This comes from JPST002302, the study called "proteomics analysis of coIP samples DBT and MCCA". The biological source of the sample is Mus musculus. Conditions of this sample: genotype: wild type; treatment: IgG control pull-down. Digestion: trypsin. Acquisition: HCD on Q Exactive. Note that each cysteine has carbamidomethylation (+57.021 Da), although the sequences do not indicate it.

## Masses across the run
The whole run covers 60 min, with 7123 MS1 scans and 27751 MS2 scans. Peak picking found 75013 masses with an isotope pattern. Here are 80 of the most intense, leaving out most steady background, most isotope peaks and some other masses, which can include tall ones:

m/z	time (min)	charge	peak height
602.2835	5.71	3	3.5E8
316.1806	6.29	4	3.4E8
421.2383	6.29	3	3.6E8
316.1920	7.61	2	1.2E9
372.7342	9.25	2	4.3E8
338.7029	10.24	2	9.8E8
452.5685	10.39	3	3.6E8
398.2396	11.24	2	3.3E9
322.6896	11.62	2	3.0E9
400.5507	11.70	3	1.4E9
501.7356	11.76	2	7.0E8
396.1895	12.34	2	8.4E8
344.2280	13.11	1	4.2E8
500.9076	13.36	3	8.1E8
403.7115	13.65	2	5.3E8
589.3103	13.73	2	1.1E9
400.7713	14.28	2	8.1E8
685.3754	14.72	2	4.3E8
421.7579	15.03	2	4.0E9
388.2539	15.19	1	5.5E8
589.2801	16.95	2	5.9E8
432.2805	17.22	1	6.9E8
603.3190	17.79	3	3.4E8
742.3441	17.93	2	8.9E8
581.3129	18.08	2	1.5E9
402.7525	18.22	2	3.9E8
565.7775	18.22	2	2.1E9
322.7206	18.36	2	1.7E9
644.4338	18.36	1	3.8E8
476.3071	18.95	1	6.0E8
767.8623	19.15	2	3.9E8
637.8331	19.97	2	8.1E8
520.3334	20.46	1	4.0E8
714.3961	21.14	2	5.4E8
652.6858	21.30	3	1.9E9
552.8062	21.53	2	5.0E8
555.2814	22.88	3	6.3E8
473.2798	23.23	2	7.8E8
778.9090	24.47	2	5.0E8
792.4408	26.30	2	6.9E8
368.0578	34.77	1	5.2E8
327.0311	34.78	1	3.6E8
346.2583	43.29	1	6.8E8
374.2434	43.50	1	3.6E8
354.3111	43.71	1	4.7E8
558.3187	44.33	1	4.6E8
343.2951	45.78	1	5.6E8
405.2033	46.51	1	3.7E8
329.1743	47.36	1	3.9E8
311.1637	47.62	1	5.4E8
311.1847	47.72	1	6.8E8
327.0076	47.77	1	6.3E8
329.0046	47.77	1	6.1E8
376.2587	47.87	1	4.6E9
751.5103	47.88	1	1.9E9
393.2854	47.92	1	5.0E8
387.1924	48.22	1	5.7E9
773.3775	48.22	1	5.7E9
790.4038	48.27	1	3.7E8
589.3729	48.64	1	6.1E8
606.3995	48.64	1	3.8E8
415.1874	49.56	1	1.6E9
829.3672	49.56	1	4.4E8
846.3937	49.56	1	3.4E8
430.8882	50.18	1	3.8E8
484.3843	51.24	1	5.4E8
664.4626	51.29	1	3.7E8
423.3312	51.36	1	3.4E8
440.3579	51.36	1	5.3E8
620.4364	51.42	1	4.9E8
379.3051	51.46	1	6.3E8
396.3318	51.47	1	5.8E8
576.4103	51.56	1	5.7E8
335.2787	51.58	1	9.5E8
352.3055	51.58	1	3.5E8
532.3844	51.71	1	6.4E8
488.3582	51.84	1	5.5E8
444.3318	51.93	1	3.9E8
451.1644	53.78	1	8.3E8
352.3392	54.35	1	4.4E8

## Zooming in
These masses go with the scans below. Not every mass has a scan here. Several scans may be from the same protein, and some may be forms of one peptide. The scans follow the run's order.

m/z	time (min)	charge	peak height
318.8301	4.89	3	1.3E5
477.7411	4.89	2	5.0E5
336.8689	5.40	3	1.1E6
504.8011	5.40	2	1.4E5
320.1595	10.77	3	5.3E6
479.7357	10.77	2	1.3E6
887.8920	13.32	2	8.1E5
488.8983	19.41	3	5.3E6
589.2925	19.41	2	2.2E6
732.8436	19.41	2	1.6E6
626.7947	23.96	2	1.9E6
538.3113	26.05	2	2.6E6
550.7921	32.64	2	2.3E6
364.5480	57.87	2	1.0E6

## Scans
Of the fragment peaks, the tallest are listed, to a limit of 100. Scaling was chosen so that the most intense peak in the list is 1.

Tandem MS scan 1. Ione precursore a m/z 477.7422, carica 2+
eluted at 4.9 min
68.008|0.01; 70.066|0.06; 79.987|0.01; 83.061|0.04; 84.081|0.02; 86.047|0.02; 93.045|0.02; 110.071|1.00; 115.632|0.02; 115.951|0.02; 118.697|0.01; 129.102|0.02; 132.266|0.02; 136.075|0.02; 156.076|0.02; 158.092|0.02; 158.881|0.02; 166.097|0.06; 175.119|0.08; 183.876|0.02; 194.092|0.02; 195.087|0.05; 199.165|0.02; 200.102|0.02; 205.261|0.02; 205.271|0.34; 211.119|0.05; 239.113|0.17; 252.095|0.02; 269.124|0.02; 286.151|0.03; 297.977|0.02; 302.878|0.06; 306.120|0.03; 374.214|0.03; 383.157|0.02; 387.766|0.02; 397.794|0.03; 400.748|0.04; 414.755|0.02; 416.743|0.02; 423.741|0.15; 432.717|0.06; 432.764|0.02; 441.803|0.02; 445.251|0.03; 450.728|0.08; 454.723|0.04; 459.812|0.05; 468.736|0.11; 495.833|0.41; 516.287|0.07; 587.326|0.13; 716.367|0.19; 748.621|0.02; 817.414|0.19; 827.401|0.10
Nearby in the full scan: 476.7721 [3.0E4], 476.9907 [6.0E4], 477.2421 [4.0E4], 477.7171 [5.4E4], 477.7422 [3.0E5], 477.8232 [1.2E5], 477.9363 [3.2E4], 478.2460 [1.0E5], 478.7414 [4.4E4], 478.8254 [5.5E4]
Explained peaks: {"imm(H)": 110.071, "y1-NH3": 158.092, "y1": 175.119, "int AQ": 200.102, "a2": 211.119, "b2": 239.113, "y2-NH3": 286.151, "y3": 374.214, "y4": 445.251, "parent-H2O^2": 468.736, "y5": 516.287, "y6": 587.326, "y7": 716.367, "y8": 817.414}
Likeliest peptide: HTEAAAAQR, confident, 99%
From: Heterogeneous nuclear ribonucleoprotein D0 (Hnrnpd, Q60668)

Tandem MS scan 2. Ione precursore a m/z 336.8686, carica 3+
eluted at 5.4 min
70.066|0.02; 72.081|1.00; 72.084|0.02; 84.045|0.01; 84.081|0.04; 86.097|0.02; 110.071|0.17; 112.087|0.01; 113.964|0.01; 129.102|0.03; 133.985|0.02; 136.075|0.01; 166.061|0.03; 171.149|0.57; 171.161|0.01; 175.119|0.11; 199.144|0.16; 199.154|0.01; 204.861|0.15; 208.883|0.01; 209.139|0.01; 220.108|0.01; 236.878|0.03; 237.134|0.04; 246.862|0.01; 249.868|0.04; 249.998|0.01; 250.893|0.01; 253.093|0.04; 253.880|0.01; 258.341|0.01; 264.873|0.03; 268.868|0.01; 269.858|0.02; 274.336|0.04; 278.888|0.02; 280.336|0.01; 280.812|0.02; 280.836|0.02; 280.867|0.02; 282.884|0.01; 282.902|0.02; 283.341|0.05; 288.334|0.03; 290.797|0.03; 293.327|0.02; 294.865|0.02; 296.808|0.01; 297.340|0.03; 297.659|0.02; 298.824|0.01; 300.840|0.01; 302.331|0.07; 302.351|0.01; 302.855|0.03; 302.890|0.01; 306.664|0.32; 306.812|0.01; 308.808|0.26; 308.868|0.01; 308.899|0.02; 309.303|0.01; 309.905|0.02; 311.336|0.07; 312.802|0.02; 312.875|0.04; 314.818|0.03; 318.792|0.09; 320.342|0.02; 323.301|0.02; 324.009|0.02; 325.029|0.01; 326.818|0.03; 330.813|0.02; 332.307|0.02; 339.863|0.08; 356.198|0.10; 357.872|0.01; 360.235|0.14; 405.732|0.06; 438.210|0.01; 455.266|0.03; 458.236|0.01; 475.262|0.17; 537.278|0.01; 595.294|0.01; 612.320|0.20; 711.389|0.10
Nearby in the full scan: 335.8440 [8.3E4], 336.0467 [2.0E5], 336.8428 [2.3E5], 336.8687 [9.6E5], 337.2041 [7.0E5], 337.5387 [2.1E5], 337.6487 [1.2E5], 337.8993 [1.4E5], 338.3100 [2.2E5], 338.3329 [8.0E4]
Explained peaks: {"imm(V)": 72.081, "imm(K-NH3)": 84.081, "imm(H)": 110.071, "imm(R-NH3)": 112.087, "a2": 171.149, "y1": 175.119, "b2": 199.144, "int VH-CO": 209.139, "int VH": 237.134, "int HD": 253.093, "y5-H2O^2": 297.659, "y5^2": 306.664, "y6^2": 356.198, "y3": 360.235, "y7^2": 405.732, "int HDGK": 438.210, "y8^2": 455.266, "y4-NH3": 458.236, "y4": 475.262, "y5-NH3": 595.294, "y5": 612.320, "y6": 711.389}
Likeliest peptide: VVVVHDGKR, confident, 99%
From: E3 ubiquitin-protein ligase NHLRC1 (Nhlrc1, Q8BR37)

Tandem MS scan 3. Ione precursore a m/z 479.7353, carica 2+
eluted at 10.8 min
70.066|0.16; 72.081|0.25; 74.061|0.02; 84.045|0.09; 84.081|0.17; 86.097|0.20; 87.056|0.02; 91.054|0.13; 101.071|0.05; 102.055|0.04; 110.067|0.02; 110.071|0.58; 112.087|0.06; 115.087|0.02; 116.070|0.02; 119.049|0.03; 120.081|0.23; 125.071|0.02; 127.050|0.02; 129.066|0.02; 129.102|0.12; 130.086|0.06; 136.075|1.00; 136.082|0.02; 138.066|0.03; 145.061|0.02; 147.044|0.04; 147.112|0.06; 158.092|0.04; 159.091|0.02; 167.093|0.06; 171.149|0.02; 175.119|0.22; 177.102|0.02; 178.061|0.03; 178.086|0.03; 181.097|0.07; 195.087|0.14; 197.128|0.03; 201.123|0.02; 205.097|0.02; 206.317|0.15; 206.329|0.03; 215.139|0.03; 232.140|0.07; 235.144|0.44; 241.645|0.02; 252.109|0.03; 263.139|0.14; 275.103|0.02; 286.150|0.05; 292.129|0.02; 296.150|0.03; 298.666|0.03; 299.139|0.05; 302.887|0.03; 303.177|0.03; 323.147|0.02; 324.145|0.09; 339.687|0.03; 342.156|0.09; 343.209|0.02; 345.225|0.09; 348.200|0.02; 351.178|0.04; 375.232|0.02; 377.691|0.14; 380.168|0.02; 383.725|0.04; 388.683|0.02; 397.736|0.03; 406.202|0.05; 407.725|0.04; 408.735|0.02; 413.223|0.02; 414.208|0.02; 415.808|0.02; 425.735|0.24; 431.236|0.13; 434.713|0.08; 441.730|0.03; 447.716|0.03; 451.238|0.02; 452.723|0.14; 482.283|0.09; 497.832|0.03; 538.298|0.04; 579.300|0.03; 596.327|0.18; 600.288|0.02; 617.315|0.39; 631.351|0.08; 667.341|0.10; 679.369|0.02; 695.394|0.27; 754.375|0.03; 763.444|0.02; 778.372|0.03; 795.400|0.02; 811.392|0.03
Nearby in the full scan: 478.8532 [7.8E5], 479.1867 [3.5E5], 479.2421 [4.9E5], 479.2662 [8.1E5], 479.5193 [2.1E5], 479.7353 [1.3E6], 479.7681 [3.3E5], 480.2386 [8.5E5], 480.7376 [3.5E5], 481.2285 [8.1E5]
Explained peaks: {"imm(Q-NH3)": 84.045, "imm(Q)": 101.071, "imm(H)": 110.071, "imm(R-NH3)": 112.087, "imm(F)": 120.081, "y1-NH3": 158.092, "imm(W)": 159.091, "y1": 175.119, "a2": 177.102, "b2": 205.097, "y2-NH3": 286.150, "y2": 303.177, "b3-H2O": 324.145, "b3": 342.156, "y5^2": 377.691, "y6^2": 406.202, "y3-H2O": 413.223, "y3-NH3": 414.208, "y3": 431.236, "y4-NH3": 600.288, "y4": 617.315, "y5": 754.375, "y6": 811.392}
Likeliest peptide: FGHWQQR, confident, 99%
From: E3 ubiquitin-protein ligase NHLRC1 (Nhlrc1, Q8BR37)
Further peaks fit a co-eluting peptide: YVVNHLGR, 2+, precursor 479.27. Ions: y2 232.140, b2 263.139, y3 345.225, y4 482.283, y5 596.327, y6 695.394

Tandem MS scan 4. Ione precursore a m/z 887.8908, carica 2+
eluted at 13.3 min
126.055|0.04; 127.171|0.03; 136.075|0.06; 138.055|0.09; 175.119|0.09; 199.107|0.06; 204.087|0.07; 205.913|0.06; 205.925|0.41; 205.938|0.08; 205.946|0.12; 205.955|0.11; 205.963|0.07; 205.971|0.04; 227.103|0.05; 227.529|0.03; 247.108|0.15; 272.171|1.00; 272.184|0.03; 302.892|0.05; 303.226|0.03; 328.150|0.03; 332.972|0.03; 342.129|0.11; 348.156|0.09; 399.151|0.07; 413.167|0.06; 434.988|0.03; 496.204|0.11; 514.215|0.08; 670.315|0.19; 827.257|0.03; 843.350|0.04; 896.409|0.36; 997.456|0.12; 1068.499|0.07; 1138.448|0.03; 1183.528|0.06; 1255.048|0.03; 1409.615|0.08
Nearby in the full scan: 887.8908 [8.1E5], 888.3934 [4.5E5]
Explained peaks: {"imm(Y)": 136.075, "y1": 175.119, "int TP": 199.107, "int PE": 227.103, "b2-H2O": 247.108, "y2": 272.171, "int TPE": 328.150, "int PED": 342.129, "b3-H2O": 348.156, "int PGED": 399.151, "int PEDA": 413.167, "int PGEDP": 496.204, "int PEDAT": 514.215, "y6": 670.315, "y8": 896.409, "y9": 997.456, "y10": 1068.499, "y11": 1183.528, "y13": 1409.615}
Likeliest peptide: YTTPEDATPEPGEDPR, confident, 98%
From: Guanine nucleotide-binding protein G(s) subunit alpha isoforms XLas (Gnas, Q6R0H7)

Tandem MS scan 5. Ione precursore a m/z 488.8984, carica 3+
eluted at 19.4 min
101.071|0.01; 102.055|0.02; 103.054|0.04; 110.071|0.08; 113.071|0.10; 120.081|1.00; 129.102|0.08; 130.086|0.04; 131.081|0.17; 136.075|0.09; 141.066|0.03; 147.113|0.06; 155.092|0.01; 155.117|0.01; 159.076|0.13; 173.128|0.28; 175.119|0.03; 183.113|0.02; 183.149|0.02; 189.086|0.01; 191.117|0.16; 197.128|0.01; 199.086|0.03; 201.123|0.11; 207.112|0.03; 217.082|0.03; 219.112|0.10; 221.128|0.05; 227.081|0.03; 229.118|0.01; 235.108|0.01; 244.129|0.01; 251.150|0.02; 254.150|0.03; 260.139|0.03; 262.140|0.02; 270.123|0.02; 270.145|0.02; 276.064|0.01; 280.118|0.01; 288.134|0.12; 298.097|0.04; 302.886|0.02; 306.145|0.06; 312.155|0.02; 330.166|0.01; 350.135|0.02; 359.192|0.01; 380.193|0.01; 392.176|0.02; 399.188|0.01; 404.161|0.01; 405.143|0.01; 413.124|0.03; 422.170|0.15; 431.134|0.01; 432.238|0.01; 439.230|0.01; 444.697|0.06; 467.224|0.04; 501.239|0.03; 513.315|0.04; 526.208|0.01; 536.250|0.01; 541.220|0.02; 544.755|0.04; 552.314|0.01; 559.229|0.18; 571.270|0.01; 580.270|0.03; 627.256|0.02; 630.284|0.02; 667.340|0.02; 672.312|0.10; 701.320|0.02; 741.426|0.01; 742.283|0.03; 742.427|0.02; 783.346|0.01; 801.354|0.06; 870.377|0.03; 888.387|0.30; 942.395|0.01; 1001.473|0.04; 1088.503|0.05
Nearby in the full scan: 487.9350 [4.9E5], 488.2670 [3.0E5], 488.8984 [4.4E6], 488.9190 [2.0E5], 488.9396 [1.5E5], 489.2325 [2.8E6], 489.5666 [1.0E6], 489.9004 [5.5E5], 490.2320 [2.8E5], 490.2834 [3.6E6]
Explained peaks: {"imm(E)": 102.055, "imm(H)": 110.071, "imm(F)": 120.081, "y1-H2O": 129.102, "y1-NH3": 130.086, "a2": 131.081, "b2-H2O": 141.066, "y1": 147.113, "b2": 159.076, "int SL-CO": 173.128, "int SL-H2O": 183.113, "int SE-CO": 189.086, "int FA-CO": 191.117, "int SL": 201.123, "int SE": 217.082, "int FA": 219.112, "y2-H2O": 244.129, "int LH": 251.150, "y2": 262.140, "int CD": 276.064, "y4^2": 280.118, "b3-H2O": 288.134, "int HC": 298.097, "b3": 306.145, "int LSE-H2O": 312.155, "int LSE": 330.166, "int ASLS": 359.192, "int ELH": 380.193, "y6-H2O^2": 392.176, "y3-H2O": 404.161, "y3-NH3": 405.143, "int HCD": 413.124, "y3": 422.170, "y7^2": 444.697, "int SELH": 467.224, "y8^2": 501.239, "int LHCD": 526.208, "y4-H2O": 541.220, "y9^2": 544.755, "y4": 559.229, "y10-H2O^2": 571.270, "y10^2": 580.270, "y5": 672.312, "y6-H2O": 783.346, "y6": 801.354, "y7-H2O": 870.377, "y7": 888.387, "y8": 1001.473, "y9": 1088.503}
Likeliest peptide: GTFASLSELHCDK, confident, 99%
From: Hemoglobin subunit beta-2 (Hbb-b2, P02089) (or a close relative)

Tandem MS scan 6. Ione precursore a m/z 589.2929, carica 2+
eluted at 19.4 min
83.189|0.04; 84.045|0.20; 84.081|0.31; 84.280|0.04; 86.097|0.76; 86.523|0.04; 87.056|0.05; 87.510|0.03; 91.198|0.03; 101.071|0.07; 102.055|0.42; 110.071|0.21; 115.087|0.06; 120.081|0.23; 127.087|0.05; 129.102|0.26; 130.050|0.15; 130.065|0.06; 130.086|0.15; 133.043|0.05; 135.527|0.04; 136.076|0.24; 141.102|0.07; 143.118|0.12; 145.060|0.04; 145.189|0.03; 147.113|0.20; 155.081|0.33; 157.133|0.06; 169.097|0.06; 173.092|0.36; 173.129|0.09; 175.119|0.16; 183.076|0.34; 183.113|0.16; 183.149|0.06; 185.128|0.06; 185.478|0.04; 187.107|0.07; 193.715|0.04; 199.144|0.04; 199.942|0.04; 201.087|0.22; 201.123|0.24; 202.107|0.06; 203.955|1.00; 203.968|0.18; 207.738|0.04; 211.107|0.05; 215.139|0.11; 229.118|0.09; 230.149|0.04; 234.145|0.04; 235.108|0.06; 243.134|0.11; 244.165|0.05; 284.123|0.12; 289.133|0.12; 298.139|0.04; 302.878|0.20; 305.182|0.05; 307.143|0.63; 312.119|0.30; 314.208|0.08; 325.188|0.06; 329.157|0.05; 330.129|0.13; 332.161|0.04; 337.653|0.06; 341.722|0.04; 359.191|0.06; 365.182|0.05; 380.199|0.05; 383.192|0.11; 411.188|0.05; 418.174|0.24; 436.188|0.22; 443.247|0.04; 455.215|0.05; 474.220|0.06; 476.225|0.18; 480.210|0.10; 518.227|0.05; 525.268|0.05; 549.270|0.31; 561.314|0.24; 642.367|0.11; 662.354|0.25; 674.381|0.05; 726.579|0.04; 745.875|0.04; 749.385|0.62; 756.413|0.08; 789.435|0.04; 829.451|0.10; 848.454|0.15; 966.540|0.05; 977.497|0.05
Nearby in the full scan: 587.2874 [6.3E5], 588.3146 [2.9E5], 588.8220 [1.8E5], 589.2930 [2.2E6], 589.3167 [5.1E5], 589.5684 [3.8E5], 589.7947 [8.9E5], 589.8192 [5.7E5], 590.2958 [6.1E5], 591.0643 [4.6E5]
Explained peaks: {"imm(E-H2O)": 84.045, "imm(K-NH3)": 84.081, "imm(L/I)": 86.097, "a1": 102.055, "y1-H2O": 129.102, "y1-NH3": 130.086, "imm(C(cam))": 133.043, "y1": 147.113, "int VS-H2O": 169.097, "a2": 173.092, "int SL-CO": 173.129, "b2-H2O": 183.076, "int SL-H2O": 183.113, "int VS": 187.107, "b2": 201.087, "int SL": 201.123, "int EV-H2O": 211.107, "int LE-CO": 215.139, "int EV": 229.118, "int LE": 243.134, "y2-H2O": 289.133, "y2": 307.143, "b3-H2O": 312.119, "int SLL": 314.208, "b3": 330.129, "b4-H2O": 411.188, "y3-H2O": 418.174, "y3": 436.188, "int SLLE": 443.247, "y4": 549.270, "y5": 662.354, "y6": 749.385, "y7": 848.454, "y8": 977.497}
Likeliest peptide: EAEVSLLECK, confident, 99%
From: E3 ubiquitin-protein ligase NHLRC1 (Nhlrc1, Q8BR37)

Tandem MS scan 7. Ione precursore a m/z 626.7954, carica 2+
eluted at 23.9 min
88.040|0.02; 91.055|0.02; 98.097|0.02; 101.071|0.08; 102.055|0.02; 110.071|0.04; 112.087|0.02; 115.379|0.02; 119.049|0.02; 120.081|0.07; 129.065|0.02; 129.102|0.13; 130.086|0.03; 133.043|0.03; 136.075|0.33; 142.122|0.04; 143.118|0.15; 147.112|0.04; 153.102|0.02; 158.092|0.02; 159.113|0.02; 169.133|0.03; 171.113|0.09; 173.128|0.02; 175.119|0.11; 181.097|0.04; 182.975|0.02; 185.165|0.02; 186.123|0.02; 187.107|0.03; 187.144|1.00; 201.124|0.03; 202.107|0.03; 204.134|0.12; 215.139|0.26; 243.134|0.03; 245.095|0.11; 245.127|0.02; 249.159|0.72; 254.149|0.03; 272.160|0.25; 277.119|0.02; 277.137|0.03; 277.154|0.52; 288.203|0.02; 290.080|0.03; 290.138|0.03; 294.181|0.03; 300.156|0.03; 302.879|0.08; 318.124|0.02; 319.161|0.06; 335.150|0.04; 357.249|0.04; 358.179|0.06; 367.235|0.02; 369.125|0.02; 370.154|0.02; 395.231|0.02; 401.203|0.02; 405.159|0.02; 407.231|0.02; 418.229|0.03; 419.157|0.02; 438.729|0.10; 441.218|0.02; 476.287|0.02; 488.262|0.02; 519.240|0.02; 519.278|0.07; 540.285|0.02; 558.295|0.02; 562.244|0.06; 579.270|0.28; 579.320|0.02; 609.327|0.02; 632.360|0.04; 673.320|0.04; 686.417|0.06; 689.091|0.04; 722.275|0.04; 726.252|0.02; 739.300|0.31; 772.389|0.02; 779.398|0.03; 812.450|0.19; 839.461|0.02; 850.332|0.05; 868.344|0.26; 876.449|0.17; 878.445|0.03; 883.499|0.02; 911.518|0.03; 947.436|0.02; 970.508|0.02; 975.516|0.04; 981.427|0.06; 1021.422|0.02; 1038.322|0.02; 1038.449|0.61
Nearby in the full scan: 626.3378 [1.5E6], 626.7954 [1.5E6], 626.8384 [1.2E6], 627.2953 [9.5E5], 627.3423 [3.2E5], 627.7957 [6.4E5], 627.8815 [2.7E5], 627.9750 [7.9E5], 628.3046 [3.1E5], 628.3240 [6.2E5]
Explained peaks: {"imm(E)": 102.055, "imm(R-NH3)": 112.087, "imm(F)": 120.081, "imm(C(cam))": 133.043, "int LG-CO": 143.118, "y1-NH3": 158.092, "int LG": 171.113, "y1": 175.119, "a2": 187.144, "b2": 215.139, "int LE": 243.134, "int PF": 245.127, "b3-H2O": 254.149, "b3": 272.160, "int EC": 290.080, "int GLE": 300.156, "y2-NH3": 318.124, "y2": 335.150, "b4-H2O": 367.235, "y5^2": 370.154, "int CPF": 405.159, "y4-NH3": 562.244, "y4": 579.270, "y5-NH3": 722.275, "y5": 739.300, "y6-H2O": 850.332, "y6": 868.344, "y7": 981.427, "y8-NH3": 1021.422, "y8": 1038.449}
Likeliest peptide: TLGLECPFCR, confident, 99%
From: E3 ubiquitin-protein ligase NHLRC1 (Nhlrc1, Q8BR37)
Further peaks fit a co-eluting peptide: YIVPM(+15.99)ITVDGK, 2+, precursor 626.34. Ions: y1 147.112, y2 204.134, b2 277.154, y3 319.161, y4 418.229, y5 519.278, y6 632.360, y7 779.398, y8 876.449, y9 975.516

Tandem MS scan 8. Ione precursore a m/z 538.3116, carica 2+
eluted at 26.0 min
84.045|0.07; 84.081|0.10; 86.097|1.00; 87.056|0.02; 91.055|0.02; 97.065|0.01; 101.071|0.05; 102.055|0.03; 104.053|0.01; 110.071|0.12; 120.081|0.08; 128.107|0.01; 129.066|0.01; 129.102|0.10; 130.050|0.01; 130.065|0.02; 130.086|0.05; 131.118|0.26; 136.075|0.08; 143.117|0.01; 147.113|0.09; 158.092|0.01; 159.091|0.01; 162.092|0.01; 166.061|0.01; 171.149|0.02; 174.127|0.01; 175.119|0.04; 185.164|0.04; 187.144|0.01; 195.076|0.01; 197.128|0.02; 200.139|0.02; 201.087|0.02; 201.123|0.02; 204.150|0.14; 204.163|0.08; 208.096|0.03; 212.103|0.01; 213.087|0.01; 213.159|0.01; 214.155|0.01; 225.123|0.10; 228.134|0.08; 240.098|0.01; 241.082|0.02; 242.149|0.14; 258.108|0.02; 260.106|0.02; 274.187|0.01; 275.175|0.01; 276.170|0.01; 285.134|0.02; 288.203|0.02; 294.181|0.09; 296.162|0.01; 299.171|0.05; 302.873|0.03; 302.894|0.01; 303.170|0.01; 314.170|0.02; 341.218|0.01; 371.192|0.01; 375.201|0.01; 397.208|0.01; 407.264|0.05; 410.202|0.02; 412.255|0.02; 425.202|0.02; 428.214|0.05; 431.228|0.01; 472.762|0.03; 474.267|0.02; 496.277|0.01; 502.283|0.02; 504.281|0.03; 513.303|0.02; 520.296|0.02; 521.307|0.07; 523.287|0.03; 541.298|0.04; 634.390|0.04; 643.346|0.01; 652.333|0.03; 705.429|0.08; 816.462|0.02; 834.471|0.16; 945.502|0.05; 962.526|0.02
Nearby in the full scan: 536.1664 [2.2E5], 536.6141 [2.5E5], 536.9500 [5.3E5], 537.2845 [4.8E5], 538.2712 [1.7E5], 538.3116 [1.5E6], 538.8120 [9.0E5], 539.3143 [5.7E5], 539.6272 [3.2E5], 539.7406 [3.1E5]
Explained peaks: {"imm(E-H2O)": 84.045, "imm(K-NH3)": 84.081, "imm(L/I)": 86.097, "imm(N)": 87.056, "imm(Q)": 101.071, "imm(E)": 102.055, "imm(F)": 120.081, "y1-H2O": 129.102, "y1-NH3": 130.086, "y1": 147.113, "int LN-CO": 200.139, "int EA": 201.087, "a2": 214.155, "b2-NH3": 225.123, "int LN": 228.134, "int QE-H2O": 240.098, "b2": 242.149, "int QE": 258.108, "y2-H2O": 276.170, "y2": 294.181, "int EAL-H2O": 296.162, "int ALN": 299.171, "int EAL": 314.170, "int LNL": 341.218, "b3": 371.192, "int NLF": 375.201, "y3": 407.264, "int ALNL": 412.255, "b4-NH3": 425.202, "int EALN": 428.214, "y8-H2O^2": 472.762, "y4-NH3": 504.281, "y4": 521.307, "y5": 634.390, "b6-NH3": 652.333, "y6": 705.429, "y7-H2O": 816.462, "y7": 834.471, "y8-NH3": 945.502, "y8": 962.526}
Likeliest peptide: LQEALNLFK, confident, 99%
From: Guanine nucleotide-binding protein G(s) subunit alpha isoforms XLas (Gnas, Q6R0H7)

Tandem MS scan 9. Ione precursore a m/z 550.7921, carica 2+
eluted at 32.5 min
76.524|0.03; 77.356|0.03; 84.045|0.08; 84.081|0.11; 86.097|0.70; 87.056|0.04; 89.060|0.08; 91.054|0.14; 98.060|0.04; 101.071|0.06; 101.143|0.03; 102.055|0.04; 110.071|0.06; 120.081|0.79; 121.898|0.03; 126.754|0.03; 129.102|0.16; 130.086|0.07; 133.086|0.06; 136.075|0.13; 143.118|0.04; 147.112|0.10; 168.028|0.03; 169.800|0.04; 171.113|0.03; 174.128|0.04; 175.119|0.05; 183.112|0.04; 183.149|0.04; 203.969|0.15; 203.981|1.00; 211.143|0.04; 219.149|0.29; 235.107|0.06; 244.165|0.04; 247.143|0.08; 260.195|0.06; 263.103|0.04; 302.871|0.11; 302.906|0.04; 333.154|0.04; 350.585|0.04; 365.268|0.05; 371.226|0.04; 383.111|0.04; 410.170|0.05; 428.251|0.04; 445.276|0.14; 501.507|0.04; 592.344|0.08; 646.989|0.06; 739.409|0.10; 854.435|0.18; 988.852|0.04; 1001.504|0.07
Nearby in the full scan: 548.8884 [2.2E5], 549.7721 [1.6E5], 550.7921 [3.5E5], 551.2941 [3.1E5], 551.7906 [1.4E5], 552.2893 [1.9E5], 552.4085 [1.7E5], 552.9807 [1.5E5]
Explained peaks: {"imm(Q-NH3)": 84.045, "imm(K-NH3)": 84.081, "imm(L/I)": 86.097, "imm(Q)": 101.071, "imm(F)": 120.081, "y1-H2O": 129.102, "y1-NH3": 130.086, "y1": 147.112, "a2": 219.149, "int FD-CO": 235.107, "b2": 247.143, "y2": 260.195, "int FD": 263.103, "int FGQ": 333.154, "y3-NH3": 371.226, "int FDF": 410.170, "y4-NH3": 428.251, "y4": 445.276, "y5": 592.344, "y6": 739.409, "y7": 854.435, "y8": 1001.504}
Likeliest peptide: VFDFFGQIK, confident, 99%
From: E3 ubiquitin-protein ligase NHLRC1 (Nhlrc1, Q8BR37)

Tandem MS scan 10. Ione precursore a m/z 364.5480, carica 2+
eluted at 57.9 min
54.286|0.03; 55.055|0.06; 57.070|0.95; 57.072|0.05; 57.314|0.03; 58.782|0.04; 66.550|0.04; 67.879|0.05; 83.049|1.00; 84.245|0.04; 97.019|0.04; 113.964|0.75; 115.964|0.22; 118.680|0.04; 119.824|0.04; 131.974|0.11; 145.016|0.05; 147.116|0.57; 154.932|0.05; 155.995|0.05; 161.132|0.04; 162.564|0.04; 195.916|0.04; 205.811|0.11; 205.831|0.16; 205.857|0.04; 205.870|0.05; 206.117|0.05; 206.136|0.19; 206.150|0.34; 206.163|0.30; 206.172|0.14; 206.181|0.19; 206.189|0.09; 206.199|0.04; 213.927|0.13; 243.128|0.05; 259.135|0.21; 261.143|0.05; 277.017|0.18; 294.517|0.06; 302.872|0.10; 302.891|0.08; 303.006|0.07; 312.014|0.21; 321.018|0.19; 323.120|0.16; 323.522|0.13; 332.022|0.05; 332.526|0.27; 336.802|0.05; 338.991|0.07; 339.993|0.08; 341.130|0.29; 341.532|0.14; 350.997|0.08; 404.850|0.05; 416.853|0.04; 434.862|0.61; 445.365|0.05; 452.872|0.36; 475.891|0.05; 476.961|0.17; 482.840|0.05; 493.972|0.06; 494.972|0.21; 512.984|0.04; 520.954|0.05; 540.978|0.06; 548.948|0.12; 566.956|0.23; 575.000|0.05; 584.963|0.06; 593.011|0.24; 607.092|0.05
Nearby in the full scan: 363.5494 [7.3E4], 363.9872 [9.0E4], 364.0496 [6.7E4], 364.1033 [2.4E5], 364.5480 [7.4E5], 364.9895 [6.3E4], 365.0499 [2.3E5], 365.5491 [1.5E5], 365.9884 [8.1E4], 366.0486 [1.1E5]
Explained peaks: -
Likeliest peptide: none found

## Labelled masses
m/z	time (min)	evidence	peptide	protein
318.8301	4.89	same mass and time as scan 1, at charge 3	HTEAAAAQR	Hnrnpd
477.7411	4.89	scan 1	HTEAAAAQR	Hnrnpd
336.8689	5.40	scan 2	VVVVHDGKR	Nhlrc1
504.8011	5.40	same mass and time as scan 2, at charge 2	VVVVHDGKR	Nhlrc1
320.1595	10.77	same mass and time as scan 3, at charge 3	FGHWQQR	Nhlrc1
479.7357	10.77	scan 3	FGHWQQR	Nhlrc1
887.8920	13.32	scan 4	YTTPEDATPEPGEDPR	Gnas
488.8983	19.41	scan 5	GTFASLSELHCDK	Hbb-b2 (or a close relative)
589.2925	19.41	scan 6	EAEVSLLECK	Nhlrc1
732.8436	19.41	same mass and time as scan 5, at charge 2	GTFASLSELHCDK	Hbb-b2 (or a close relative)
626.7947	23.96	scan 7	TLGLECPFCR	Nhlrc1
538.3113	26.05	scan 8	LQEALNLFK	Gnas
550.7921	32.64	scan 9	VFDFFGQIK	Nhlrc1
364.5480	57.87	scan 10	unassigned	-

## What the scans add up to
- Scans 2, 3, 6, 7 and 9: 5 peptides of E3 ubiquitin-protein ligase NHLRC1 (Nhlrc1, Q8BR37). These scans cover residues 20-29, 35-41, 65-74, 143-151 and 202-210 of its 401 residues.
- Scans 4 and 8: 2 peptides of Guanine nucleotide-binding protein G(s) subunit alpha isoforms XLas (Gnas, Q6R0H7). These scans cover residues 1005-1013 and 1057-1072 of its 1133 residues.